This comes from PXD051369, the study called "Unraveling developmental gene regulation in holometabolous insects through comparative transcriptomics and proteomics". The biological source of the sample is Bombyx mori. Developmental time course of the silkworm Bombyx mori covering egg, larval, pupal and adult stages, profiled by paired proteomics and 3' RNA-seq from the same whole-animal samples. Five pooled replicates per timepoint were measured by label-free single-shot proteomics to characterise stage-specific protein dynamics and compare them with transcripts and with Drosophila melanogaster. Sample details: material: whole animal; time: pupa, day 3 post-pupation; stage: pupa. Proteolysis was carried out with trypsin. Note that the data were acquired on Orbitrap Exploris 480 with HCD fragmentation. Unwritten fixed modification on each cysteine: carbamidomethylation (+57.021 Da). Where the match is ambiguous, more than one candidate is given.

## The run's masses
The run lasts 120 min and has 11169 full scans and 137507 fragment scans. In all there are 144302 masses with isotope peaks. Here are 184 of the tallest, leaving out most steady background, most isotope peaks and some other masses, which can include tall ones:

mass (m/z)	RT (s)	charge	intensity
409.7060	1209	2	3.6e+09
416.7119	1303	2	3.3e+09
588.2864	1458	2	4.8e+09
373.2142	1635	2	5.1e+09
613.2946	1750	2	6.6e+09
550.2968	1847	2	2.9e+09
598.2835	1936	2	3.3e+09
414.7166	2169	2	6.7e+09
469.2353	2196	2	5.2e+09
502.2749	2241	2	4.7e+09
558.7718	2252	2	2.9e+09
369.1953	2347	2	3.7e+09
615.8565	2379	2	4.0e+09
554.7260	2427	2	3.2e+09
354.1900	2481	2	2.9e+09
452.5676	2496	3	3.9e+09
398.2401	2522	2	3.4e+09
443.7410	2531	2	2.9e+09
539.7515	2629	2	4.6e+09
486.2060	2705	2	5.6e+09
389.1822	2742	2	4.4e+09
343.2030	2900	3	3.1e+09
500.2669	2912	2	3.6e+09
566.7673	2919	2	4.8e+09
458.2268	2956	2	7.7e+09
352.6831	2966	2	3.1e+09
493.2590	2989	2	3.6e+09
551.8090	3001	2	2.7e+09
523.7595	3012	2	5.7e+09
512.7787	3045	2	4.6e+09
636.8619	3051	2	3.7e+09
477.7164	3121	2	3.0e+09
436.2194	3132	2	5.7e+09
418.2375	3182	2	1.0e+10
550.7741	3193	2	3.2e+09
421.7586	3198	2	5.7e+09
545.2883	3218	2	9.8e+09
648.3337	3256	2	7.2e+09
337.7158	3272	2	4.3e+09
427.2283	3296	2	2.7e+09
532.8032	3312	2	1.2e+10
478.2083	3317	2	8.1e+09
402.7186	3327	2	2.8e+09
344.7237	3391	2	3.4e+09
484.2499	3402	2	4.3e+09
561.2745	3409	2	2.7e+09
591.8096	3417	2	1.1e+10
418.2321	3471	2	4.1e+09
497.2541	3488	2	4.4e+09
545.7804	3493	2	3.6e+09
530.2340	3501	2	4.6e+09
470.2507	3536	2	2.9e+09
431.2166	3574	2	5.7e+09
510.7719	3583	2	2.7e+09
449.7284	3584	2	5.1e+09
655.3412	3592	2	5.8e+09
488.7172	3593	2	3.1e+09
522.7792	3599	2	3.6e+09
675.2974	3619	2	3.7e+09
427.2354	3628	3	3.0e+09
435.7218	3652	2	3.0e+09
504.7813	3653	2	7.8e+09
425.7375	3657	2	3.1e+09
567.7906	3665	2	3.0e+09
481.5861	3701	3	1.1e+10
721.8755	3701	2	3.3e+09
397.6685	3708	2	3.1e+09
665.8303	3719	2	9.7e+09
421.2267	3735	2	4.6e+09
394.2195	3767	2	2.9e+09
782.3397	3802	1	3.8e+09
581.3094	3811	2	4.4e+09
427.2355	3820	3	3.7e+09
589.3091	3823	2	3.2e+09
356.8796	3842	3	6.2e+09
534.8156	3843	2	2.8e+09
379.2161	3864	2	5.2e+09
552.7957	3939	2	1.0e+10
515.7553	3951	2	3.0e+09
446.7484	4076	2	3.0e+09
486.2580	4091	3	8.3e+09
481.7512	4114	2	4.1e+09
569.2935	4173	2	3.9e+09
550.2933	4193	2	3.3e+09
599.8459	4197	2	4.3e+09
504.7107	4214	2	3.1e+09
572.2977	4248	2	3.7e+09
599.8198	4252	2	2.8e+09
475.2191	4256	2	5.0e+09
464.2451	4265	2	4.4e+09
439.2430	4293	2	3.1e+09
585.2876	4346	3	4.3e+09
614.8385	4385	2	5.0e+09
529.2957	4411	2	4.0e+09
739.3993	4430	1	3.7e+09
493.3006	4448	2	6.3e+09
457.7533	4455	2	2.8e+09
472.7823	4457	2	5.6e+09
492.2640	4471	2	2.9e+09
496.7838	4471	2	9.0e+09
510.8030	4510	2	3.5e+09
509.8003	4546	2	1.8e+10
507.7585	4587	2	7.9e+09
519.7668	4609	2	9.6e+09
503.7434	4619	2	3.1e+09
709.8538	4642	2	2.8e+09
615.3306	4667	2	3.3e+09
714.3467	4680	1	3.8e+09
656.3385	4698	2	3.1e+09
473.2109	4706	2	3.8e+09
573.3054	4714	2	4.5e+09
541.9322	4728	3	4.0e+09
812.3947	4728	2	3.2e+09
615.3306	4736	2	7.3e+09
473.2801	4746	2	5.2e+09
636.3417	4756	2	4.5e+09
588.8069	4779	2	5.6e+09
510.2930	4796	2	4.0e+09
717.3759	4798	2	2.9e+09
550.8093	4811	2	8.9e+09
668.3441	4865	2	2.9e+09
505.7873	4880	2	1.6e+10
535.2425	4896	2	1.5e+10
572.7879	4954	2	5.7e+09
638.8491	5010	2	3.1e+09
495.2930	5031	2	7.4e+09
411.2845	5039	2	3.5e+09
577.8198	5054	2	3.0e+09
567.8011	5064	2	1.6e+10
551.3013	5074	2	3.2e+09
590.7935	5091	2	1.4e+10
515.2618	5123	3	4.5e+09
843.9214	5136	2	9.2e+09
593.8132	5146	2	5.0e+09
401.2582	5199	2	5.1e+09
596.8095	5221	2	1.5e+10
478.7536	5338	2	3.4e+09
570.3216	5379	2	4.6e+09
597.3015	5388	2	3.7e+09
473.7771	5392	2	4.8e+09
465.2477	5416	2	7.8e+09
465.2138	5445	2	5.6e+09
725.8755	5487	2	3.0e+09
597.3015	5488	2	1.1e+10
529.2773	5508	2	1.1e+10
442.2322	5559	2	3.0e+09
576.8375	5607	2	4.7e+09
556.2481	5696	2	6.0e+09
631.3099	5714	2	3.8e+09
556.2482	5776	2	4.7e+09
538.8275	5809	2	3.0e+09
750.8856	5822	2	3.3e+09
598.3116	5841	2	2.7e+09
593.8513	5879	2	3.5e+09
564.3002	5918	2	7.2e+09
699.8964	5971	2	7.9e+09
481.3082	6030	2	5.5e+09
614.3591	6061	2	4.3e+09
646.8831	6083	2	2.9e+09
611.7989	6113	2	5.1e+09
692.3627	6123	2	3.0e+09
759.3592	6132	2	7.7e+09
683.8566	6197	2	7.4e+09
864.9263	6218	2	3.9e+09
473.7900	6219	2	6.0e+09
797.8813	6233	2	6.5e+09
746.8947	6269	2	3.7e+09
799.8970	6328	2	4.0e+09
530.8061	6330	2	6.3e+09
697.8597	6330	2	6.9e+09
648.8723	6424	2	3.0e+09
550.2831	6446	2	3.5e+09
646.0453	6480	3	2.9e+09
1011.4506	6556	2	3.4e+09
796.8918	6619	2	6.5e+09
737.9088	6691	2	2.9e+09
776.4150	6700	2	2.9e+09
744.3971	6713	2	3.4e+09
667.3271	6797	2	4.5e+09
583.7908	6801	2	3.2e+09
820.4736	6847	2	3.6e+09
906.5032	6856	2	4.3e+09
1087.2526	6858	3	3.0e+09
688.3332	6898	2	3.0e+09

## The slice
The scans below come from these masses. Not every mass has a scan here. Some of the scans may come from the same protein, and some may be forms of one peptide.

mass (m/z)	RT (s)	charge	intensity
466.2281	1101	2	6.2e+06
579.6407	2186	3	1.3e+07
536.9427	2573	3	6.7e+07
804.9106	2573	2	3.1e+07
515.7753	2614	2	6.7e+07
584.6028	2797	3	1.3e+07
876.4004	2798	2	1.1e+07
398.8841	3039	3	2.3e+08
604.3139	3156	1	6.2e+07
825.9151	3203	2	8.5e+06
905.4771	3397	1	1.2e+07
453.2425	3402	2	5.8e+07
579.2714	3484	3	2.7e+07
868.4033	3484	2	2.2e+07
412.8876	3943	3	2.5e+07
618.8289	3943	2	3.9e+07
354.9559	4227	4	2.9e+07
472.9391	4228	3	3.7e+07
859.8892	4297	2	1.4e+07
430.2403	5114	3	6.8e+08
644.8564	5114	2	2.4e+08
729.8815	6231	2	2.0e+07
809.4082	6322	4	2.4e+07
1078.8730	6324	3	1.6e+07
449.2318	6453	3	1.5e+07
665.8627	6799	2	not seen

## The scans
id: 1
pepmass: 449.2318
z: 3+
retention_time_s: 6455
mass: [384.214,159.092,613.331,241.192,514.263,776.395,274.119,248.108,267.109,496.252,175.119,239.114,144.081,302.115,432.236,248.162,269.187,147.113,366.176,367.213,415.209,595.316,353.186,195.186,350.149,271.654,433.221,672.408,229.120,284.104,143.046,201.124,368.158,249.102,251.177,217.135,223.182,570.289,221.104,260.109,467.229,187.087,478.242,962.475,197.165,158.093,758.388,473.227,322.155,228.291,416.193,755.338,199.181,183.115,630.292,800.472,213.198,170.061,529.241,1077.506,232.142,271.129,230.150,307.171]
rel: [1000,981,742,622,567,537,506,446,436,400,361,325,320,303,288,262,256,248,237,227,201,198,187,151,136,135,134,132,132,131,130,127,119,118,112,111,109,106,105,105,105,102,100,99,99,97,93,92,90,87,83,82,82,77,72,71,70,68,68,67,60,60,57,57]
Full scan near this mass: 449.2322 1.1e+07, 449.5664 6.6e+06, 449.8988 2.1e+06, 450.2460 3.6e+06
Proposed peptides:
1. (ac)-ILDWYVEHTK (prob. 0.90)
Fragment ions: y1+ = 147.113; imm W = 159.092; int(LD-CO) = 201.124; int(HT-H2O) = 221.104; int(LD) = 229.120; y2-H2O+ = 230.150; int(HT) = 239.114; a2+ = 241.192; y2+ = 248.162; b2-H2O+ = 251.177; int(EH) = 267.109; b2+ = 269.187; int(DW-CO) = 274.119; int(DW) = 302.115; y5++ = 307.171; int(WY-CO) = 322.155; int(WY) = 350.149; int(VEH) = 366.176; y3-H2O+ = 367.213; int(EHT) = 368.158; b3+ = 384.214; int(VEHT) = 467.229; y7-NH3++ = 473.227; y4-H2O+ = 496.252; y4+ = 514.263; int(YVEH) = 529.241; b4+ = 570.289; y5-H2O+ = 595.316; y5+ = 613.331; y6-H2O+ = 758.388; y6+ = 776.395; y7+ = 962.475; y8+ = 1077.506

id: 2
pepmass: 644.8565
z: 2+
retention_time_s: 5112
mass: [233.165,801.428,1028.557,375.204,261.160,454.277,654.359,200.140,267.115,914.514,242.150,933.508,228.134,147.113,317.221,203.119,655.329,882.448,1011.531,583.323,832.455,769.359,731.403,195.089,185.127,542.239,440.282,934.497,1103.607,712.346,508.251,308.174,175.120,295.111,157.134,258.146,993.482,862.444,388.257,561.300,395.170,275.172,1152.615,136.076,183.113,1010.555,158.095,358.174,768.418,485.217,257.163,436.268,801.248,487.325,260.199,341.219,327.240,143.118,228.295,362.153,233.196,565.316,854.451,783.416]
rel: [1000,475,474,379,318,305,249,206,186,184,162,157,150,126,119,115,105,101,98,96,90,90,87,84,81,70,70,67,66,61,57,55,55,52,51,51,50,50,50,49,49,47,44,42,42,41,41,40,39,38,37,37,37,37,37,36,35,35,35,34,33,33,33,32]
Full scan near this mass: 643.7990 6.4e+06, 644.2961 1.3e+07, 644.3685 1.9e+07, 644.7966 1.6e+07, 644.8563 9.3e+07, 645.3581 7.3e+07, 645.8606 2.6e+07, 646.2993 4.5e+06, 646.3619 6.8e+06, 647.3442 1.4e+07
Proposed peptides:
1. FINLFAEHGIK (prob. 0.99)
Fragment ions: y1+ = 147.113; int(HG) = 195.089; int(IN-CO) = 200.140; int(IN) = 228.134; a2+ = 233.165; y2+ = 260.199; b2+ = 261.160; int(HGI) = 308.174; y3+ = 317.221; int(INL) = 341.219; b3-NH3+ = 358.174; b3+ = 375.204; int(AEHG) = 395.170; y4-H2O+ = 436.268; y4+ = 454.277; int(FAEH) = 485.217; y5-H2O+ = 565.316; y5+ = 583.323; y6+ = 654.359; y7-H2O+ = 783.416; y7+ = 801.428; y8+ = 914.514; y9-H2O+ = 1010.555; y9-NH3+ = 1011.531; y9+ = 1028.557
Probable second peptide in the scan: LAGLTTGLSLGER/2 at m/z 644.37, with y1+ = 175.120; b2+ = 185.127; b3+ = 242.150; y5+ = 561.300; y7+ = 731.403; y8+ = 832.455; y9+ = 933.508; y11+ = 1103.607

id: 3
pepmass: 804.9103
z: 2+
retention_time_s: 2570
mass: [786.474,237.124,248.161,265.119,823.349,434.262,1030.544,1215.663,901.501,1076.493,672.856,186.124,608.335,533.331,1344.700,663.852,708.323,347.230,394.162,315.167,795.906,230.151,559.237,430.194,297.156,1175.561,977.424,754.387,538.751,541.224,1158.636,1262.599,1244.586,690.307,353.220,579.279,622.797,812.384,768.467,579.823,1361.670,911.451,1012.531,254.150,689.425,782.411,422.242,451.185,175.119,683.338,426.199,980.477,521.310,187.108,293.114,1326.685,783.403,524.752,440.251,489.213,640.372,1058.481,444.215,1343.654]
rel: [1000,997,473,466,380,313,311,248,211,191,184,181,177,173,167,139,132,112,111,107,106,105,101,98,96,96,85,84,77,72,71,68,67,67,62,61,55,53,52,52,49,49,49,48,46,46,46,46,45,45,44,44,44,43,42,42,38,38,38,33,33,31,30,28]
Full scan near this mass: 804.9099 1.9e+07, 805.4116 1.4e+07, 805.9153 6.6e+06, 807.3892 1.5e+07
Proposed peptides:
1. TYEGKEDPGVVSVTK (prob. 0.99)
Fragment ions: int(GK) = 186.124; int(VS) = 187.108; y2-H2O+ = 230.151; a2+ = 237.124; y2+ = 248.161; int(PGV) = 254.150; b2+ = 265.119; int(YE) = 293.114; int(EGK-H2O) = 297.156; int(EGK) = 315.167; y3+ = 347.230; int(PGVV) = 353.220; b3+ = 394.162; int(GKED) = 430.194; y4+ = 434.262; int(PGVVS) = 440.251; b4+ = 451.185; b9++ = 489.213; y5+ = 533.331; b10++ = 538.751; b5+ = 579.279; y11++ = 579.823; y12++ = 608.335; b12-H2O++ = 622.797; y13-H2O++ = 663.852; y13++ = 672.856; y7+ = 689.425; b6-H2O+ = 690.307; b6+ = 708.323; y14++ = 754.387; y8-H2O+ = 768.467; y8+ = 786.474; parent-H2O++ = 795.906; b7+ = 823.349; y9+ = 901.501; b9+ = 977.424; y10-H2O+ = 1012.531; y10+ = 1030.544; b10-H2O+ = 1058.481; b10+ = 1076.493; y11+ = 1158.636; b11+ = 1175.561; y12+ = 1215.663; b12-H2O+ = 1244.586; b12+ = 1262.599; y13-H2O+ = 1326.685; b13-H2O+ = 1343.654; y13+ = 1344.700; b13+ = 1361.670

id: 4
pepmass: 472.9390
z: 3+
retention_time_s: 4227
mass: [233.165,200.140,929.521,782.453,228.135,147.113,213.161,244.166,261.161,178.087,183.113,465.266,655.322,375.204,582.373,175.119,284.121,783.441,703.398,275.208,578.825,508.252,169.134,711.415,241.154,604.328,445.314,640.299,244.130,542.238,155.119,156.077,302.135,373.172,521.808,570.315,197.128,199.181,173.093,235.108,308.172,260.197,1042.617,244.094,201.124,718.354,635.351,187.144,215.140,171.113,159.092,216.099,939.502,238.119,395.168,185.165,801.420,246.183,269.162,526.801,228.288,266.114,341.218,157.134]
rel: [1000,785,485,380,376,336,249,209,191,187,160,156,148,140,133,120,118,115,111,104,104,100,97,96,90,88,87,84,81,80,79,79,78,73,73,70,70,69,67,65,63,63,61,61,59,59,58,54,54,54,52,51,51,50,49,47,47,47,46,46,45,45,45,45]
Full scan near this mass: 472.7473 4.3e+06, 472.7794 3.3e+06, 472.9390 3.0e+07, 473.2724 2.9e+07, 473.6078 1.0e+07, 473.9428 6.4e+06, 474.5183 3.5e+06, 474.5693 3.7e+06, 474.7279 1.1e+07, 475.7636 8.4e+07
Relative to scan 2, this peptide measures about 128.10 Da heavier. The peaks in common include that scan's b2+, b3+ and y1+. Moved by the same mass: that scan's y3+ to 445.314 (y4+ here), y4+ to 582.373 (y5+ here), y5+ to 711.415 (y6+ here), y6+ to 782.453 (y7+ here), y7+ to 929.521 (y8+ here).
Proposed peptides:
1. FINLFAEHGIKK (prob. 0.99)
Fragment ions: y1+ = 147.113; int(GI) = 171.113; int(IN-CO) = 200.140; int(IN) = 228.135; a2+ = 233.165; b2+ = 261.161; y2+ = 275.208; int(HGI) = 308.172; int(INL) = 341.218; b3+ = 375.204; int(AEHG) = 395.168; y4+ = 445.314; y8++ = 465.266; y9++ = 521.808; y10-NH3++ = 570.315; y10++ = 578.825; y5+ = 582.373; b5+ = 635.351; y6+ = 711.415; y7+ = 782.453; y8+ = 929.521; y9+ = 1042.617

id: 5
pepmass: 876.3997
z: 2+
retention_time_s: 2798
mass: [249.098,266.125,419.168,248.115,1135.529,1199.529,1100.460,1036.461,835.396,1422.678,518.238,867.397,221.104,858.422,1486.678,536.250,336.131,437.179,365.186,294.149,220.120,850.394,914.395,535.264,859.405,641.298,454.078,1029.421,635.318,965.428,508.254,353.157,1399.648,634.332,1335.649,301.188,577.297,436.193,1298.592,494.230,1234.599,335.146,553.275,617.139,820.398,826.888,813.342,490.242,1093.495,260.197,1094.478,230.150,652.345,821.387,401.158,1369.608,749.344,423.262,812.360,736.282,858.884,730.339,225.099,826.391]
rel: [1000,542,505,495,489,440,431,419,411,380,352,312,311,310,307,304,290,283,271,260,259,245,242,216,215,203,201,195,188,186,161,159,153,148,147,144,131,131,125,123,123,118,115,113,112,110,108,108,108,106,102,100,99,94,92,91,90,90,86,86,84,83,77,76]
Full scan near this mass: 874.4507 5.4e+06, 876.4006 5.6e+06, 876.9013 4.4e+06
Proposed peptides:
1. QHSTVVADTGDFEAM(ox)K (prob. 0.99)
Fragment ions: int(HS) = 225.099; y2-CH4SO+ = 230.150; b2-H2O+ = 248.115; b2-NH3+ = 249.098; b2+ = 266.125; y2+ = 294.149; y3-CH4SO+ = 301.188; b3-H2O+ = 335.146; b3-NH3+ = 336.131; b3+ = 353.157; y3+ = 365.186; b4-H2O+ = 436.193; b4-NH3+ = 437.179; y4+ = 494.230; b5-H2O+ = 535.264; b5-NH3+ = 536.250; b5+ = 553.275; y5-CH4SO+ = 577.297; b6-H2O+ = 634.332; b6-NH3+ = 635.318; y5+ = 641.298; b6+ = 652.345; y7-CH4SO+ = 749.344; y7+ = 813.342; b8-H2O+ = 820.398; b8-NH3+ = 821.387; y8-CH4SO+ = 850.394; parent-H2O++ = 867.397; y8+ = 914.395; y9-CH4SO+ = 965.428; y9+ = 1029.421; y10-CH4SO+ = 1036.461; b11-H2O+ = 1093.495; b11-NH3+ = 1094.478; y10+ = 1100.460; y11-CH4SO+ = 1135.529; y11+ = 1199.529; y12-CH4SO+ = 1234.599; y12+ = 1298.592; y13-CH4SO+ = 1335.649; b13-H2O+ = 1369.608; y13+ = 1399.648; y14-CH4SO+ = 1422.678; y14+ = 1486.678

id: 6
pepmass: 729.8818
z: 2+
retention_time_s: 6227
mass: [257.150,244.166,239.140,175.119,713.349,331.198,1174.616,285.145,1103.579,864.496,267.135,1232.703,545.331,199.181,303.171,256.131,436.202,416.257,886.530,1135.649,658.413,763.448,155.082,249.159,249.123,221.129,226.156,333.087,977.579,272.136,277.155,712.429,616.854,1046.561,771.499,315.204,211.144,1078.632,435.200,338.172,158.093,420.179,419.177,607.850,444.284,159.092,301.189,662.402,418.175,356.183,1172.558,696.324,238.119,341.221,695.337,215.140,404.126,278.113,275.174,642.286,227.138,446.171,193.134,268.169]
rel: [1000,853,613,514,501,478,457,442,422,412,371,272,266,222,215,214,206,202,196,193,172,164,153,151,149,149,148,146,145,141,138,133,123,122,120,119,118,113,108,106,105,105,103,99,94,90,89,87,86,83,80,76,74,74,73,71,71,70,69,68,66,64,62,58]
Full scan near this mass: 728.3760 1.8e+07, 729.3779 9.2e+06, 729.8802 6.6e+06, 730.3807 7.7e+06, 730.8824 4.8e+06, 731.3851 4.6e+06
Proposed peptides:
1. (ac)-ELAGCDLLTISPK (prob. 0.70)
Fragment ions: int(LT) = 215.140; y2-H2O+ = 226.156; y2-NH3+ = 227.138; y2+ = 244.166; a2+ = 257.150; b2-H2O+ = 267.135; b2+ = 285.145; y3+ = 331.198; int(GCD) = 333.087; b3-H2O+ = 338.172; b3+ = 356.183; int(AGCD) = 404.126; y4+ = 444.284; int(GCDL) = 446.171; y5+ = 545.331; y6+ = 658.413; y7+ = 771.499; y8+ = 886.530; y9+ = 1046.561; y10+ = 1103.579; y11+ = 1174.616

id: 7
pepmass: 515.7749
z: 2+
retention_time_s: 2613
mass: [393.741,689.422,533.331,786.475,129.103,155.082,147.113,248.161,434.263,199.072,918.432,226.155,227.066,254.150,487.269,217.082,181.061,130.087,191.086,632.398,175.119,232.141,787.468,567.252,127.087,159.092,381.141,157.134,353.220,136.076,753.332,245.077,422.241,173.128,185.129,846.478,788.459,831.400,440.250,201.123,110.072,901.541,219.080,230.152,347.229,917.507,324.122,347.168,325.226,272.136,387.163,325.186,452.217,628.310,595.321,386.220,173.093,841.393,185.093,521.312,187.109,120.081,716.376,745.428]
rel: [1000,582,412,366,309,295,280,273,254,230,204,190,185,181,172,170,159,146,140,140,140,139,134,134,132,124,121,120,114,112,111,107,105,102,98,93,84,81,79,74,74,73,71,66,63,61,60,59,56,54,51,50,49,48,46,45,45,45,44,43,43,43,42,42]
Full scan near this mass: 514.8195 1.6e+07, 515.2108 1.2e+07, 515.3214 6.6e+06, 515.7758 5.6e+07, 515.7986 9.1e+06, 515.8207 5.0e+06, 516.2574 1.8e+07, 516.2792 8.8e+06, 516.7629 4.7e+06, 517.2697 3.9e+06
Against scan 3, this peptide measures about 578.27 Da lighter. Shared peaks include scan 3's y2+, y3+, y4+, y5+, y7+ and y8+. Moved by the same mass: that scan's b7+ to 245.077 (b2+ here).
Proposed peptides:
1. EDPGVVSVTK (prob. 0.99)
Fragment ions: int(PG-CO) = 127.087; y1-H2O+ = 129.103; y1-NH3+ = 130.087; y1+ = 147.113; int(PG) = 155.082; int(VT-CO) = 173.128; int(VS) = 187.109; int(VT) = 201.123; a2+ = 217.082; b2-H2O+ = 227.066; y2-H2O+ = 230.152; b2+ = 245.077; y2+ = 248.161; int(PGV) = 254.150; b3-H2O+ = 324.122; y3+ = 347.229; int(PGVV) = 353.220; b4-H2O+ = 381.141; y8++ = 393.741; y4+ = 434.263; int(PGVVS) = 440.250; y5+ = 533.331; y6+ = 632.398; y7+ = 689.422; y8+ = 786.475

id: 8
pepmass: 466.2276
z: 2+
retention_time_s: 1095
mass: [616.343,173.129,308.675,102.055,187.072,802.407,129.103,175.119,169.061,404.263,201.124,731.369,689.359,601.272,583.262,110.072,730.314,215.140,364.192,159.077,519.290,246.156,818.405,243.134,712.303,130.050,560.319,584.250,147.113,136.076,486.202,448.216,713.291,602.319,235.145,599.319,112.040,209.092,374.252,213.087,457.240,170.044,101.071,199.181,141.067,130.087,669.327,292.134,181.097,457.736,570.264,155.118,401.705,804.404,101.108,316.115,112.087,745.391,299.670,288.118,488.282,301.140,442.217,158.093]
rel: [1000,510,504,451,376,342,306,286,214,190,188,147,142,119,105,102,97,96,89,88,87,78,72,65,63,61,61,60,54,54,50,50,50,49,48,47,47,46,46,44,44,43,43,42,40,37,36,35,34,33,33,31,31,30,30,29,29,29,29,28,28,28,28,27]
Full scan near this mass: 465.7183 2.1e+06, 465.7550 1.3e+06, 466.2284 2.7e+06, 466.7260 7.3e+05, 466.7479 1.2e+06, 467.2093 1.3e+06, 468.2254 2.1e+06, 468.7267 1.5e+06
Proposed peptides:
1. (ac)-SGEPDTKR (prob. 0.99)
Fragment ions: imm K = 101.108; a1+ = 102.055; imm R-NH3 = 112.087; b1+ = 130.050; y1-NH3+ = 158.093; a2+ = 159.077; b2-H2O+ = 169.061; y1+ = 175.119; b2+ = 187.072; int(PD) = 213.087; a3+ = 288.118; y5-H2O++ = 299.670; y5++ = 308.675; b3+ = 316.115; y6-H2O++ = 364.192; y7++ = 401.705; y3+ = 404.263; y4+ = 519.290; y5-NH3+ = 599.319; y5+ = 616.343; y6+ = 745.391; y7+ = 802.407

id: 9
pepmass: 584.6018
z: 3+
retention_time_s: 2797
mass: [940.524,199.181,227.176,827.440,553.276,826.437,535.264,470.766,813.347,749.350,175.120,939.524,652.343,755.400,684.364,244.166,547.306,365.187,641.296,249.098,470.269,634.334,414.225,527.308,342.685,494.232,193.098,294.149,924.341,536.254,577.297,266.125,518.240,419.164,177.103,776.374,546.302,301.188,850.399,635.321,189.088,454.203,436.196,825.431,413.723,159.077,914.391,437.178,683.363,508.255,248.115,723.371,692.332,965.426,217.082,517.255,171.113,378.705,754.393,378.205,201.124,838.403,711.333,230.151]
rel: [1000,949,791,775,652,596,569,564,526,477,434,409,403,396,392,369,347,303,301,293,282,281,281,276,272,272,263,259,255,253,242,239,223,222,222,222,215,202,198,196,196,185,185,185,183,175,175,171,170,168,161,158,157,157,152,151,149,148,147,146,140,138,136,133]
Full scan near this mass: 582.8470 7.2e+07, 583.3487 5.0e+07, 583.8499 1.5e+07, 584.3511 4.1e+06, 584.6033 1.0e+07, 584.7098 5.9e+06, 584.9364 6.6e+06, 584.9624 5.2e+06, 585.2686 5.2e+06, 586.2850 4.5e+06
Same neutral mass as scan 5, in a different charge state and at about the same time. Shared peaks include scan 5's b5+, b6+, y2+, y3+, y4+, y5+, y7+ and y8+.
Proposed peptides:
1. QHSTVVADTGDFEAM(ox)K (prob. 0.99)
Fragment ions: y2-CH4SO+ = 230.151; b2-H2O+ = 248.115; b2-NH3+ = 249.098; b2+ = 266.125; y2+ = 294.149; y3-CH4SO+ = 301.188; y3+ = 365.187; b4-H2O+ = 436.196; b4-NH3+ = 437.178; b4+ = 454.203; y4+ = 494.232; b5-H2O+ = 535.264; b5-NH3+ = 536.254; b5+ = 553.276; y5-CH4SO+ = 577.297; b6-H2O+ = 634.334; b6-NH3+ = 635.321; y5+ = 641.296; b6+ = 652.343; b7+ = 723.371; y7-CH4SO+ = 749.350; y7+ = 813.347; b8+ = 838.403; y8-CH4SO+ = 850.399; y8+ = 914.391; y9-CH4SO+ = 965.426

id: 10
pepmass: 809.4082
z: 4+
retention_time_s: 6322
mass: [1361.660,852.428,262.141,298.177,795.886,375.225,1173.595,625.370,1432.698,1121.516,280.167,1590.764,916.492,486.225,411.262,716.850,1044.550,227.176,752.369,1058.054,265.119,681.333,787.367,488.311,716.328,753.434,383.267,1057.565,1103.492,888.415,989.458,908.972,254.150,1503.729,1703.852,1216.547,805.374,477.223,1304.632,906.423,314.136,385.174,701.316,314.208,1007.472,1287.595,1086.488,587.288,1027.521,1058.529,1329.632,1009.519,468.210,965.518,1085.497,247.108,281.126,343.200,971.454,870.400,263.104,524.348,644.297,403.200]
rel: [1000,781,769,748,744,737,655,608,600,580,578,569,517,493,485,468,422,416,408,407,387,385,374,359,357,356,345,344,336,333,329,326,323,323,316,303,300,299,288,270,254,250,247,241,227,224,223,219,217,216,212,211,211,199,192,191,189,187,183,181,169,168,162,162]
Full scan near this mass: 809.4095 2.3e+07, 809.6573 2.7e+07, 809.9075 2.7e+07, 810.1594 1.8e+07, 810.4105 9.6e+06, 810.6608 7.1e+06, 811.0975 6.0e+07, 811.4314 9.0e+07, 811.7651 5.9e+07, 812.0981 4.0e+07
Proposed peptides:
1. EYKPTDATTNPSLILSAAGMEQYQHILDK (prob. 0.99)
Fragment ions: int(LI) = 227.176; y2+ = 262.141; a2+ = 265.119; int(PSL-H2O) = 280.167; int(PSL) = 298.177; int(PTD) = 314.136; int(SLI) = 314.208; int(LSAA) = 343.200; y3+ = 375.225; int(PTDA) = 385.174; b3-H2O+ = 403.200; int(PSLI) = 411.262; y4+ = 488.311; int(PSLIL) = 524.348; y5+ = 625.370; b12-H2O++ = 644.297; y11++ = 681.333; b6-H2O+ = 716.328; y12++ = 716.850; y13++ = 752.369; y6+ = 753.434; b7-H2O+ = 787.367; y14++ = 795.886; b7+ = 805.374; y15++ = 852.428; b8-H2O+ = 888.415; b8+ = 906.423; y16++ = 908.972; y7+ = 916.492; y17++ = 965.518; b9-H2O+ = 989.458; b9+ = 1007.472; y8-NH3+ = 1027.521; y8+ = 1044.550; y19++ = 1057.565; b10+ = 1121.516; y9+ = 1173.595; b12-H2O+ = 1287.595; y10+ = 1304.632; y11+ = 1361.660; y12+ = 1432.698; y13+ = 1503.729; y14+ = 1590.764; y15+ = 1703.852

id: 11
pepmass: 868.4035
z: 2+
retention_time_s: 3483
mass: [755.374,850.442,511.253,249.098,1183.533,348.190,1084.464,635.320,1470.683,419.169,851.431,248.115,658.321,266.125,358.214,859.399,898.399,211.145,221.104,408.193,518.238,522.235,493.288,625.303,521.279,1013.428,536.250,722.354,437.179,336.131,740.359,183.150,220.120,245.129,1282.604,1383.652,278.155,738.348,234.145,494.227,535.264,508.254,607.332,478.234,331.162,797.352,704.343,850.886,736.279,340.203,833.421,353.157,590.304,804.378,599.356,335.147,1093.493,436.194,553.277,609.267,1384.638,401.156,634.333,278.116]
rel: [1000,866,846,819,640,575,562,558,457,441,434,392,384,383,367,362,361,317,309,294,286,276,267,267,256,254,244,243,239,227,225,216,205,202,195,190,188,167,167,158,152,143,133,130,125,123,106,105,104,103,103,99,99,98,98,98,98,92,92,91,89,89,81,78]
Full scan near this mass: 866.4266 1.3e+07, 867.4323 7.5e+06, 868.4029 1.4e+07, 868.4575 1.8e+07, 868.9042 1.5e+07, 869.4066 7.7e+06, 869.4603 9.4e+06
Compared with scan 9, the neutral mass is about 15.99 Da lighter. Recurring here: scan 9's b2+ and b5+. Moved by the same mass: that scan's y2+ to 278.155, y4+ to 478.234, y5+ to 625.303, y7+ to 797.352, y8+ to 898.399.
Proposed peptides:
1. QHSTVVADTGDFEAMK (prob. 0.99)
Fragment ions: b2-H2O+ = 248.115; b2-NH3+ = 249.098; b2+ = 266.125; y2+ = 278.155; b3-H2O+ = 335.147; b3-NH3+ = 336.131; b3+ = 353.157; b4-H2O+ = 436.194; b4-NH3+ = 437.179; y4+ = 478.234; b5-H2O+ = 535.264; b5-NH3+ = 536.250; b5+ = 553.277; y5+ = 625.303; b6-H2O+ = 634.333; b6-NH3+ = 635.320; y7+ = 797.352; y15++ = 804.378; parent-H2O++ = 859.399; y8+ = 898.399; y9+ = 1013.428; y10+ = 1084.464; b11-H2O+ = 1093.493; y11+ = 1183.533; y12+ = 1282.604; y13+ = 1383.652; y14+ = 1470.683

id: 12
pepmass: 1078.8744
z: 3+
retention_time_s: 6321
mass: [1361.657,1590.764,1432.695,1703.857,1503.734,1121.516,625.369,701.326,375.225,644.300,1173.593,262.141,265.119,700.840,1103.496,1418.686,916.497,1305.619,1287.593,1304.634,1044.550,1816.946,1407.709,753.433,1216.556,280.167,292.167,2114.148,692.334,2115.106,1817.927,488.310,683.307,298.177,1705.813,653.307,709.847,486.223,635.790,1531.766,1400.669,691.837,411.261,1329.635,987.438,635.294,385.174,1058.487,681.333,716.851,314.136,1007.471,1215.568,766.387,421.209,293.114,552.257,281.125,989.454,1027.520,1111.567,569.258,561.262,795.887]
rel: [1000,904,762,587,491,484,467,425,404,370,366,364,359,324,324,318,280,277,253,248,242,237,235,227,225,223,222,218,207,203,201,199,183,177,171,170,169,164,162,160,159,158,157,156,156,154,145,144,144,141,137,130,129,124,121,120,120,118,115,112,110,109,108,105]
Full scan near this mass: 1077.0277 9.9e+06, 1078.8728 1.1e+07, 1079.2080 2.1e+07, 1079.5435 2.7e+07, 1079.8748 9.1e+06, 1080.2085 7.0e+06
Same neutral mass as scan 10, in a different charge state and at about the same time. Shared peaks include that scan's y11+, y11++, y12+, y12++, y13+, y14+, y14++ and y15+.
Proposed peptides:
1. EYKPTDATTNPSLILSAAGMEQYQHILDK (prob. 0.99)
Fragment ions: y2+ = 262.141; a2+ = 265.119; int(PSL-H2O) = 280.167; int(YK) = 292.167; b2+ = 293.114; int(PSL) = 298.177; int(PTD) = 314.136; y3+ = 375.225; int(PTDA) = 385.174; int(PSLI) = 411.261; b3+ = 421.209; int(PTDAT) = 486.223; y4+ = 488.310; b10-H2O++ = 552.257; b10++ = 561.262; y5+ = 625.369; b12-H2O++ = 644.300; b12++ = 653.307; y11++ = 681.333; b13-H2O++ = 700.840; b13++ = 709.847; y12++ = 716.851; y6+ = 753.433; b14++ = 766.387; y14++ = 795.887; y7+ = 916.497; b9-H2O+ = 989.454; b9+ = 1007.471; y8-NH3+ = 1027.520; y8+ = 1044.550; b10-H2O+ = 1103.496; b10+ = 1121.516; y9+ = 1173.593; b12-H2O+ = 1287.593; y10+ = 1304.634; y11+ = 1361.657; b13-H2O+ = 1400.669; y26++ = 1407.709; b13+ = 1418.686; y12+ = 1432.695; y13+ = 1503.734; b14+ = 1531.766; y14+ = 1590.764; y15+ = 1703.857; y16+ = 1816.946

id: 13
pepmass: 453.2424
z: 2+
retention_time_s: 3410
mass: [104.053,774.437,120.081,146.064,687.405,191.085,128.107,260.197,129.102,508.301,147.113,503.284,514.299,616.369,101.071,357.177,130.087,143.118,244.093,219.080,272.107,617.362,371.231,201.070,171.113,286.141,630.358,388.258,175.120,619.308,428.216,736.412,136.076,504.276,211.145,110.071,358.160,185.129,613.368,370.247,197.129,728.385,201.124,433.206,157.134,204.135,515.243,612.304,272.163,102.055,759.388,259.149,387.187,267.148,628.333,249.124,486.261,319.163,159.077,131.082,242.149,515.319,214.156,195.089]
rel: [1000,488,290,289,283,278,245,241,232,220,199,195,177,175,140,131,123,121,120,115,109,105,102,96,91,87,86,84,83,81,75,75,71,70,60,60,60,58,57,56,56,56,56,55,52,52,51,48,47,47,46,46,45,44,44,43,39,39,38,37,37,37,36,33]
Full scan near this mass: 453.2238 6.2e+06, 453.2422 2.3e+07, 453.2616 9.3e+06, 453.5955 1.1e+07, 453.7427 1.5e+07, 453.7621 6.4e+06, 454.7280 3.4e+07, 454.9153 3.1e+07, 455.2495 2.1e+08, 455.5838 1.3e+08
Proposed peptides:
1. MSALDQLK (prob. 0.99)
Fragment ions: imm Q = 101.071; imm M = 104.053; y1-H2O+ = 129.102; y1-NH3+ = 130.087; int(SA-CO) = 131.082; y1+ = 147.113; int(AL-CO) = 157.134; int(SA) = 159.077; int(AL) = 185.129; a2+ = 191.085; b2-H2O+ = 201.070; int(QL-CO) = 214.156; b2+ = 219.080; int(QL) = 242.149; int(DQ) = 244.093; y2+ = 260.197; b3-H2O+ = 272.107; int(SAL) = 272.163; int(LDQ) = 357.177; y3-H2O+ = 370.247; y3-NH3+ = 371.231; int(SALD) = 387.187; y3+ = 388.258; int(ALDQ) = 428.216; y4-NH3+ = 486.261; y4+ = 503.284; y5+ = 616.369; y6+ = 687.405; y7+ = 774.437

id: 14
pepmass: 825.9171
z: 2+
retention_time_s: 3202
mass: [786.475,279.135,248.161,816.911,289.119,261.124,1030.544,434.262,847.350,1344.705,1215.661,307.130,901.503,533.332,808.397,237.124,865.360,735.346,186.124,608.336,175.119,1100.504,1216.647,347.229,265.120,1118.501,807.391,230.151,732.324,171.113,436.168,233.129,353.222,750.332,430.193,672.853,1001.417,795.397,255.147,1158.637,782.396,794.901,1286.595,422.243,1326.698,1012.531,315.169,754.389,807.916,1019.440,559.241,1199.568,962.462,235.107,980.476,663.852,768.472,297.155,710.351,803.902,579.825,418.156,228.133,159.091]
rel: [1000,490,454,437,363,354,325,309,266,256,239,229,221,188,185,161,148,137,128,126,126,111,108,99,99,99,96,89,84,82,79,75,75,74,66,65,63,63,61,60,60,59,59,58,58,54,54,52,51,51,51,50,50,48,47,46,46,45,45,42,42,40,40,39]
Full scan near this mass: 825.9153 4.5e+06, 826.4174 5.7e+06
Relative to scan 3, the neutral mass is about 42.01 Da heavier. The peaks in common include scan 3's y10+, y11+, y11++, y12+, y12++, y13+, y13++ and y14++. Shifted by that mass: scan 3's b2+ to 307.130, b3+ to 436.168, b6+ to 750.332, b7+ to 865.360, b9+ to 1019.440.
Proposed peptides:
1. (ac)-TYEGKEDPGVVSVTK (prob. 0.75)
Fragment ions: int(GK) = 186.124; y2-H2O+ = 230.151; y2+ = 248.161; a2+ = 279.135; b2-H2O+ = 289.119; int(EGK-H2O) = 297.155; b2+ = 307.130; int(EGK) = 315.169; y3+ = 347.229; int(PGVV) = 353.222; int(GKED) = 430.193; y4+ = 434.262; b3+ = 436.168; y5+ = 533.332; y11++ = 579.825; y12++ = 608.336; y13-H2O++ = 663.852; y13++ = 672.853; b6-H2O+ = 732.324; b6+ = 750.332; y14++ = 754.389; y8+ = 786.475; parent-H2O++ = 816.911; b7-H2O+ = 847.350; b7+ = 865.360; y9+ = 901.503; b9-H2O+ = 1001.417; y10-H2O+ = 1012.531; b9+ = 1019.440; y10+ = 1030.544; b10+ = 1118.501; y11+ = 1158.637; b11-H2O+ = 1199.568; y12+ = 1215.661; b12-H2O+ = 1286.595; y13-H2O+ = 1326.698; y13+ = 1344.705

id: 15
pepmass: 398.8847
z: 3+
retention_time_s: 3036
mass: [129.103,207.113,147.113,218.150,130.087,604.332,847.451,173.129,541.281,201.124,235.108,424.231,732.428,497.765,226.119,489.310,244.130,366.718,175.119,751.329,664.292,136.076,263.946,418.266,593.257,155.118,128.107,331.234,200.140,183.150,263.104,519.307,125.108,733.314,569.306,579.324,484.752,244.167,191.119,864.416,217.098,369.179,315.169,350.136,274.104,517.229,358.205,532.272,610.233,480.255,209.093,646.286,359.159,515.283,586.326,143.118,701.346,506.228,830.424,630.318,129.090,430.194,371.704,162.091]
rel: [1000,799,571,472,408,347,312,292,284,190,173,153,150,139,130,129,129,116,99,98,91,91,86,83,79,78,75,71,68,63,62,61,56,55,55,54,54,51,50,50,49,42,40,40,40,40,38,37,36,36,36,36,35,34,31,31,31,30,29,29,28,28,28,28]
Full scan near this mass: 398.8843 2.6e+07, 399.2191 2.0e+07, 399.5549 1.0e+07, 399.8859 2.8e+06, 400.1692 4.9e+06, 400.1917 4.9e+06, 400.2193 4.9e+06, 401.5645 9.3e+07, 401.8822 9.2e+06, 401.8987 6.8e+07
Proposed peptides:
1. LSFDKDASIAK (prob. 0.99)
Fragment ions: y1-H2O+ = 129.103; y1-NH3+ = 130.087; y1+ = 147.113; a2+ = 173.129; y2-H2O+ = 200.140; b2+ = 201.124; int(SF-CO) = 207.113; int(SF-H2O) = 217.098; y2+ = 218.150; int(SF) = 235.108; int(DK) = 244.130; int(FD) = 263.104; int(DAS) = 274.104; int(KDA) = 315.169; y3+ = 331.234; int(SFD) = 350.136; y7-NH3++ = 358.205; int(DKD) = 359.159; y7++ = 366.718; y4+ = 418.266; y8++ = 424.231; int(DKDA) = 430.194; y5+ = 489.310; y9++ = 497.765; int(FDKD) = 506.228; y10-H2O++ = 532.272; y10++ = 541.281; y6-H2O+ = 586.326; y6+ = 604.332; y7+ = 732.428; y8-NH3+ = 830.424; y8+ = 847.451; b8+ = 864.416

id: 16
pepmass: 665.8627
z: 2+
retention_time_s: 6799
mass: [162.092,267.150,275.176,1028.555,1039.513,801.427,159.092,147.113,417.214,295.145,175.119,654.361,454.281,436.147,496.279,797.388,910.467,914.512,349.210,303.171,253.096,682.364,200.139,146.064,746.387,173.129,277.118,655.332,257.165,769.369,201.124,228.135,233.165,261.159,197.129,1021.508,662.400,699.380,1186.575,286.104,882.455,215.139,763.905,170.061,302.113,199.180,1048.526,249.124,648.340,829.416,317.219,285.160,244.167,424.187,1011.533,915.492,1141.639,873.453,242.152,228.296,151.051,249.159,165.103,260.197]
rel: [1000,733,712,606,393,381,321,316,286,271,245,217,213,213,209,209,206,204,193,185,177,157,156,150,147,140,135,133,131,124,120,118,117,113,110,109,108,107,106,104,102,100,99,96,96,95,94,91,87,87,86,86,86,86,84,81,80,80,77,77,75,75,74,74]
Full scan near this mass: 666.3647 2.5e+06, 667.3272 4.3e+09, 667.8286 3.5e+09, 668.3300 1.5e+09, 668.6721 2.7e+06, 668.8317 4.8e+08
Compared with scan 2, the neutral mass is about 42.01 Da heavier. Shared peaks include scan 2's y1+, y2+, y3+, y4+, y6+, y7+, y8+ and y9+. Moved by the same mass: scan 2's b2+ to 303.171, b3+ to 417.214.
Proposed peptides:
1. (ac)-FINLFAEHGIK (prob. 0.80)
Fragment ions: y1+ = 147.113; a1+ = 162.092; y2+ = 260.197; a2+ = 275.176; b2-H2O+ = 285.160; b2+ = 303.171; y3+ = 317.219; b3+ = 417.214; y4+ = 454.281; y6+ = 654.361; y7+ = 801.427; y8+ = 914.512; y9-NH3+ = 1011.533; y9+ = 1028.555; y10+ = 1141.639

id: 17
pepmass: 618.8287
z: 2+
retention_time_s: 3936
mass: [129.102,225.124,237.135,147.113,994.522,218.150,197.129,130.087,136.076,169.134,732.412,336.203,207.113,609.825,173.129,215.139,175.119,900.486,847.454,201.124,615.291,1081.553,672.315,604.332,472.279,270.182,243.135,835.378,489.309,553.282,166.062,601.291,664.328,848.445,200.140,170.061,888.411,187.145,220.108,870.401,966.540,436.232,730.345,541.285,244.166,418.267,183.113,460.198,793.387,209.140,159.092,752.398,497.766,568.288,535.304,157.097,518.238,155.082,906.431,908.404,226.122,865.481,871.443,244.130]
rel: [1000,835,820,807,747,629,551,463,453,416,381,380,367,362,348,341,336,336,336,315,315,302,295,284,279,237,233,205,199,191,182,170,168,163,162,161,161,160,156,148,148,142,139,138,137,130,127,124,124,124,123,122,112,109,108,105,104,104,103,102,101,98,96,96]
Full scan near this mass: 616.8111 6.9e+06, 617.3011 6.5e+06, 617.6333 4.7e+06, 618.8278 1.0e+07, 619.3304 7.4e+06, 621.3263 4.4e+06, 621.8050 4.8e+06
Against scan 15, this peptide measures about 42.01 Da heavier. Recurring here: scan 15's y1+, y2+, y4+, y5+, y6+, y8+, y9++ and y10++. Moved by the same mass: that scan's b2+ to 243.135, b8+ to 906.431.
Proposed peptides:
1. (ac)-LSFDKDASIAK (prob. 0.90)
Fragment ions: y1-H2O+ = 129.102; y1-NH3+ = 130.087; y1+ = 147.113; y2-H2O+ = 200.140; y2-NH3+ = 201.124; a2+ = 215.139; y2+ = 218.150; b2-H2O+ = 225.124; b2+ = 243.135; int(DK) = 244.130; y4+ = 418.267; y5-NH3+ = 472.279; y5+ = 489.309; y9++ = 497.766; y10++ = 541.285; y6+ = 604.332; parent-H2O++ = 609.825; b6-H2O+ = 730.345; y8+ = 847.454; b8-H2O+ = 888.411; b8+ = 906.431; y9+ = 994.522; y10+ = 1081.553

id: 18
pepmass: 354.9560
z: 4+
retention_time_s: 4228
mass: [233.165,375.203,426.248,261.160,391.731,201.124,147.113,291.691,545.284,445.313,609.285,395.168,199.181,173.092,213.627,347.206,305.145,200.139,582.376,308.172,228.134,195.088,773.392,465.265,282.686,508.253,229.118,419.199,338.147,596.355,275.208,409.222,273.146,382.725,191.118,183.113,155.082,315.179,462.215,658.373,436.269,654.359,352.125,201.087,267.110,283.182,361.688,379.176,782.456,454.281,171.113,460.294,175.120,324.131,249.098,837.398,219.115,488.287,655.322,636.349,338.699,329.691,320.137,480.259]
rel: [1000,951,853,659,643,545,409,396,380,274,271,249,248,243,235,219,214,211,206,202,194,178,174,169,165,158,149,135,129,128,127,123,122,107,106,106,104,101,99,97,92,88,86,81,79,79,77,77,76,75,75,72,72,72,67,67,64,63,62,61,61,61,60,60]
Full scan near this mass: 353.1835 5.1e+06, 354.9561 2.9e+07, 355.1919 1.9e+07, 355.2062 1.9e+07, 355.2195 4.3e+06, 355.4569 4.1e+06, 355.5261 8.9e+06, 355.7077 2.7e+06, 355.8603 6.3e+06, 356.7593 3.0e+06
Same neutral mass as scan 4, at another charge and at about the same time. Recurring here: that scan's b2+, b3+, y1+, y2+, y4+, y5+, y7+ and y8++.
Proposed peptides:
1. FINLFAEHGIKK (prob. 0.99)
Fragment ions: y1+ = 147.113; int(GI) = 171.113; int(AE-CO) = 173.092; int(FA-CO) = 191.118; int(HG) = 195.088; int(IN-CO) = 200.139; int(AE) = 201.087; int(FA) = 219.115; int(IN) = 228.134; a2+ = 233.165; int(EH-H2O) = 249.098; b2+ = 261.160; int(EH) = 267.110; y2+ = 275.208; y5++ = 291.691; int(HGI) = 308.172; int(AEH-H2O) = 320.137; int(EHG) = 324.131; int(AEH) = 338.147; a3+ = 347.206; b3+ = 375.203; y7-H2O++ = 382.725; y7++ = 391.731; int(AEHG) = 395.168; int(HGIK) = 436.269; y4+ = 445.313; a4+ = 460.294; y8++ = 465.265; b4+ = 488.287; y5+ = 582.376; y7+ = 782.456

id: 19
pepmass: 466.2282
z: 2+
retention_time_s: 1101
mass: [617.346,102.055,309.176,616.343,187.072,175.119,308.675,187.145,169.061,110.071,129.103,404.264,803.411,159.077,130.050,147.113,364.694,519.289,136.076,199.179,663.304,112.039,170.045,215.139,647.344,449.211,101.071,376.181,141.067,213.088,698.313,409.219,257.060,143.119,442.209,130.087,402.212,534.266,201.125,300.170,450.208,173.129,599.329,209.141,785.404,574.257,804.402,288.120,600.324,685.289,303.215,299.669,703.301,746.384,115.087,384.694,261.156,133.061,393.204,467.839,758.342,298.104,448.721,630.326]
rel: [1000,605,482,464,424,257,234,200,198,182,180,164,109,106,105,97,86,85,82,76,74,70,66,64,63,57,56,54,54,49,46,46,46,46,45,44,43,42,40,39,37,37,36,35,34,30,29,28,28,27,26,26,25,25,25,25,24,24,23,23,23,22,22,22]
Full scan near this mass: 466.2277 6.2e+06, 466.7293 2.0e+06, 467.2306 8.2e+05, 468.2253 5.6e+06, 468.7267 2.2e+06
The same precursor as scan 8 and at about the same time. Shared peaks include that scan's b1+, b2+, y1+, y3+, y4+, y5+ and y5++.
Proposed peptides:
1. (ac)-SGEPDTKR (prob. 0.99)
Fragment ions: a1+ = 102.055; b1+ = 130.050; a2+ = 159.077; b2-H2O+ = 169.061; y1+ = 175.119; b2+ = 187.072; int(PD) = 213.088; a3+ = 288.120; b3-H2O+ = 298.104; y5-H2O++ = 299.669; y2+ = 303.215; y5++ = 308.675; y3+ = 404.264; y4+ = 519.289; y5+ = 616.343

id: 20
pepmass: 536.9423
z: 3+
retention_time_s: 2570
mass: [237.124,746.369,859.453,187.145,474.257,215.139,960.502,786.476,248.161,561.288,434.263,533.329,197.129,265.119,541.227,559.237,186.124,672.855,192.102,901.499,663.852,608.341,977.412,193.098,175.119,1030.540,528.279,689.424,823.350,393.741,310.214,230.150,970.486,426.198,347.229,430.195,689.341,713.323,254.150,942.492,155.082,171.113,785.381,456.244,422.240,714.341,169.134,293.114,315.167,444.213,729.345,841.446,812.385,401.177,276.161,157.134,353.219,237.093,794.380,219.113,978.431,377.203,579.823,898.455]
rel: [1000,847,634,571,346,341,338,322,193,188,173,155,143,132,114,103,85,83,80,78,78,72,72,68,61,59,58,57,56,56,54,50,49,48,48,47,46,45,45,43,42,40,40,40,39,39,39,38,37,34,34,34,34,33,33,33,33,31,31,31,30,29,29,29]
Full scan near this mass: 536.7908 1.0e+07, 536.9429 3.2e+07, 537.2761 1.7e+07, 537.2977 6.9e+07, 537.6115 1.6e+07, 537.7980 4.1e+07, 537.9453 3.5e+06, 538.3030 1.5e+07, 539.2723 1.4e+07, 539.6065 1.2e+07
The same neutral mass as scan 3, at another charge and at about the same time. The peaks in common include scan 3's y5+, y7+, y8+, y9+, y10+, y11++, y12++ and y13++.
Proposed peptides:
1. TYEGKEDPGVVSVTK (prob. 0.99)
Fragment ions: y2-H2O+ = 230.150; a2+ = 237.124; y2+ = 248.161; int(PGV) = 254.150; b2+ = 265.119; int(EGK) = 315.167; y3+ = 347.229; int(PGVV) = 353.219; y8++ = 393.741; int(GKED) = 430.195; y4+ = 434.263; int(EGKE) = 444.213; y5+ = 533.329; y11++ = 579.823; y12++ = 608.341; y13-H2O++ = 663.852; y13++ = 672.855; y7+ = 689.424; y8+ = 786.476; b7+ = 823.350; y9+ = 901.499; y10+ = 1030.540
Probable second peptide in the scan: ITIGQSPTEK/2 at m/z 537.30, with b2+ = 215.139; y3+ = 377.203; y4+ = 474.257; y5+ = 561.288; y7+ = 746.369; y8+ = 859.453; y9+ = 960.502

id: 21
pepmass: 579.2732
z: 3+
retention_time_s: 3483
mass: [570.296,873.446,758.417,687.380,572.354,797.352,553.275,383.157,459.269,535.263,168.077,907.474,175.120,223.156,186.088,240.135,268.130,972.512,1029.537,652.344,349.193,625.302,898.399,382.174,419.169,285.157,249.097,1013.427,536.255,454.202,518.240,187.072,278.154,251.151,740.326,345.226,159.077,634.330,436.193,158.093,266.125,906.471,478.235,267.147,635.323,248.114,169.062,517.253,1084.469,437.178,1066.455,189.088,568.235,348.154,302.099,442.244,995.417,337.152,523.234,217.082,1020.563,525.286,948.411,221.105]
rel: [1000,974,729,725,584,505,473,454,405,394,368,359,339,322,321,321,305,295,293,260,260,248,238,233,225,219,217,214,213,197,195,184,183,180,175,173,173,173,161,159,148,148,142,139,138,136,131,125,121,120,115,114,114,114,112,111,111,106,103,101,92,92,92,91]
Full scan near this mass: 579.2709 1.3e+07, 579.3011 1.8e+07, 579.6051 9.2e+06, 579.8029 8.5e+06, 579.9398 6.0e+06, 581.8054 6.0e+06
Same neutral mass as scan 11, in a different charge state and at about the same time. The peaks in common include scan 11's b5+, y2+, y4+, y5+, y7+, y8+, y9+ and y10+.
Proposed peptides:
1. QHSTVVADTGDFEAMK (prob. 0.99)
Fragment ions: b3-H2O++ = 168.077; b2-H2O+ = 248.114; b2-NH3+ = 249.097; b2+ = 266.125; y2+ = 278.154; int(FEA) = 348.154; y3+ = 349.193; b4-H2O+ = 436.193; b4-NH3+ = 437.178; b4+ = 454.202; y4+ = 478.235; b5-H2O+ = 535.263; b5+ = 553.275; y5+ = 625.302; b6-H2O+ = 634.330; b6-NH3+ = 635.323; b6+ = 652.344; y6+ = 740.326; y7+ = 797.352; y8+ = 898.399; y9-H2O+ = 995.417; y9+ = 1013.427; y10-H2O+ = 1066.455; y10+ = 1084.469
Probable second peptide in the scan: QGVDADINGLR/2 at m/z 579.30, with y1+ = 175.120; b2+ = 186.088; b3+ = 285.157; y3+ = 345.226; y4+ = 459.269; y5+ = 572.354; y6+ = 687.380; y7+ = 758.417; y8+ = 873.446; y9+ = 972.512; y10+ = 1029.537

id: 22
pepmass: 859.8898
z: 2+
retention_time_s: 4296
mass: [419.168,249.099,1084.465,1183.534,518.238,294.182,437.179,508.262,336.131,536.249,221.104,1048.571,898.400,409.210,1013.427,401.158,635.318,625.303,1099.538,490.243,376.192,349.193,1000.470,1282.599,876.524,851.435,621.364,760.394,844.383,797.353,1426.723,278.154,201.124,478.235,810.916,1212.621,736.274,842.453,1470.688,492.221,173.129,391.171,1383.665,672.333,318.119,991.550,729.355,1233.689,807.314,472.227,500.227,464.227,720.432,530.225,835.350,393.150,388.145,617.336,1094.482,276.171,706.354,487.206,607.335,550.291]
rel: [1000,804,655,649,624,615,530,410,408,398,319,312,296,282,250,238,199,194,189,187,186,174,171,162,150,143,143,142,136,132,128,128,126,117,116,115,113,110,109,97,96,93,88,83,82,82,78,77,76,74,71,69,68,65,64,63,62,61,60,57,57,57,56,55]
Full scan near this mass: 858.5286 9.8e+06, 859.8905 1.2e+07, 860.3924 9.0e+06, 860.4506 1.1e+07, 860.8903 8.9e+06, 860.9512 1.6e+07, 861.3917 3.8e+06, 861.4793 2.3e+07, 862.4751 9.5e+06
Compared with scan 11, this peptide measures about 17.03 Da lighter. Shared peaks include that scan's y5+, y7+, y8+, y9+, y10+, y11+, y12+ and y14+. Moved by the same mass: scan 11's b2+ to 249.099, b3+ to 336.131, b5+ to 536.249.
Proposed peptides:
1. (pyro)-QHSTVVADTGDFEAMK (prob. 0.99)
Fragment ions: int(TV-CO) = 173.129; int(TV) = 201.124; a2+ = 221.104; b2+ = 249.099; y2+ = 278.154; b3-H2O+ = 318.119; b3+ = 336.131; y3+ = 349.193; b4-H2O+ = 419.168; b4+ = 437.179; y4+ = 478.235; b5-H2O+ = 518.238; b5+ = 536.249; y5+ = 625.303; b6+ = 635.318; b7+ = 706.354; y7+ = 797.353; y8+ = 898.400; y9+ = 1013.427; y10+ = 1084.465; b11+ = 1094.482; y11+ = 1183.534; y12+ = 1282.599; y14+ = 1470.688

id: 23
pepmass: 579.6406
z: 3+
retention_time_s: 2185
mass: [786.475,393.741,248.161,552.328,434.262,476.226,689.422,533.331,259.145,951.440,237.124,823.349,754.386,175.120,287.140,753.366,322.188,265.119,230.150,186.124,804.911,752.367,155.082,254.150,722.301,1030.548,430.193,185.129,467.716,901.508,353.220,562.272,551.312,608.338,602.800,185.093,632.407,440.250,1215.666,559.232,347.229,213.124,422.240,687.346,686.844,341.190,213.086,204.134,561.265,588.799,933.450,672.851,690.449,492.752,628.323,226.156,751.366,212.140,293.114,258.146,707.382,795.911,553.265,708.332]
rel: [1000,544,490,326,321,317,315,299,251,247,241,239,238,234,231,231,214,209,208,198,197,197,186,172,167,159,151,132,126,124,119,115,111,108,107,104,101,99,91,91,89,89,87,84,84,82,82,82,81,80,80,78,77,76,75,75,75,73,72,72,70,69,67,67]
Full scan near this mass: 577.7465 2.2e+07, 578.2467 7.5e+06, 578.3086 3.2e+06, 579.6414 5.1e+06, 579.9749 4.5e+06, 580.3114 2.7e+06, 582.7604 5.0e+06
Against scan 3, this peptide measures about 128.09 Da heavier. Shared peaks include scan 3's y7+, y8+, y9+, y10+, y12+, y12++, y13++ and y14++. Shifted by that mass, divided by the ion's charge: scan 3's b5+ to 707.382 (b6+ here), b7+ to 951.440 (b8+ here), b9++ to 553.265 (b10++ here), b10++ to 602.800 (b11++ here).
Proposed peptides:
1. KTYEGKEDPGVVSVTK (prob. 0.99)
Fragment ions: int(PG) = 155.082; int(DP-CO) = 185.093; int(GK) = 186.124; b2-H2O+ = 212.140; int(DP) = 213.086; b2-NH3+ = 213.124; b2+ = 230.150; int(TY-CO) = 237.124; y2+ = 248.161; int(PGV) = 254.150; int(KE) = 258.146; int(TY) = 265.119; int(YE) = 293.114; y3+ = 347.229; int(PGVV) = 353.220; y8++ = 393.741; int(GKED) = 430.193; y4+ = 434.262; int(PGVVS) = 440.250; b8-NH3++ = 467.716; b8++ = 476.226; y5+ = 533.331; b10++ = 553.265; b5-H2O+ = 561.265; b11++ = 602.800; y12++ = 608.338; y6+ = 632.407; y13++ = 672.851; b13-H2O++ = 686.844; b13-NH3++ = 687.346; y7+ = 689.422; b6+ = 707.382; y14++ = 754.386; y8+ = 786.475; b15++ = 795.911; y15++ = 804.911; y9+ = 901.508; b8+ = 951.440; y10+ = 1030.548; y12+ = 1215.666

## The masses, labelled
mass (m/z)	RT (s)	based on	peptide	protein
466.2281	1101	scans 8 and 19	(ac)-SGEPDTKR	Transaldolase (Q1HPK3)
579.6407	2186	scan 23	KTYEGKEDPGVVSVTK	Transaldolase (Q1HPK3)
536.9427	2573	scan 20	TYEGKEDPGVVSVTK	Transaldolase (Q1HPK3)
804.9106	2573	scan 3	TYEGKEDPGVVSVTK	Transaldolase (Q1HPK3)
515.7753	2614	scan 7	EDPGVVSVTK	Transaldolase (Q1HPK3)
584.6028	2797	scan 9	QHSTVVADTGDFEAM(ox)K	Transaldolase (Q1HPK3)
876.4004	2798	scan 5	QHSTVVADTGDFEAM(ox)K	Transaldolase (Q1HPK3)
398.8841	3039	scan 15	LSFDKDASIAK	Transaldolase (Q1HPK3)
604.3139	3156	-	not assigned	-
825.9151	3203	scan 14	(ac)-TYEGKEDPGVVSVTK (uncertain)	Transaldolase (Q1HPK3), if the peptide is right
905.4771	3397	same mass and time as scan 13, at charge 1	MSALDQLK	Transaldolase (Q1HPK3)
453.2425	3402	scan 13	MSALDQLK	Transaldolase (Q1HPK3)
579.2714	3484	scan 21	QHSTVVADTGDFEAMK	Transaldolase (Q1HPK3)
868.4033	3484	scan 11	QHSTVVADTGDFEAMK	Transaldolase (Q1HPK3)
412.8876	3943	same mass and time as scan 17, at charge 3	(ac)-LSFDKDASIAK	Transaldolase (Q1HPK3)
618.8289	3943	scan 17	(ac)-LSFDKDASIAK	Transaldolase (Q1HPK3)
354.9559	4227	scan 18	FINLFAEHGIKK	Transaldolase (Q1HPK3)
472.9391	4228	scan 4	FINLFAEHGIKK	Transaldolase (Q1HPK3)
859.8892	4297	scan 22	(pyro)-QHSTVVADTGDFEAMK	Transaldolase (Q1HPK3)
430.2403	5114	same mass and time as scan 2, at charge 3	FINLFAEHGIK	Transaldolase (Q1HPK3)
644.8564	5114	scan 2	FINLFAEHGIK	Transaldolase (Q1HPK3)
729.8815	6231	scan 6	(ac)-ELAGCDLLTISPK (uncertain)	Transaldolase (Q1HPK3), if the peptide is right
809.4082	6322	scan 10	EYKPTDATTNPSLILSAAGMEQYQHILDK	Transaldolase (Q1HPK3)
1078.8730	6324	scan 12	EYKPTDATTNPSLILSAAGMEQYQHILDK	Transaldolase (Q1HPK3)
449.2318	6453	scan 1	(ac)-ILDWYVEHTK	Transaldolase (Q1HPK3)
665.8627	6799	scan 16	(ac)-FINLFAEHGIK (uncertain)	Transaldolase (Q1HPK3), if the peptide is right

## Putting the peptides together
- Scans 1, 2, 3, 4, 5, 7, 8, 9, 10, 11, 12, 13, 15, 17, 18, 19, 20, 21, 22 and 23: 11 peptides of Transaldolase (Q1HPK3). These scans cover residues 2-9, 12-64, 111-121, 125-136 and 193-218 of its 332 residues. Scans 6, 14 and 16 may belong here too.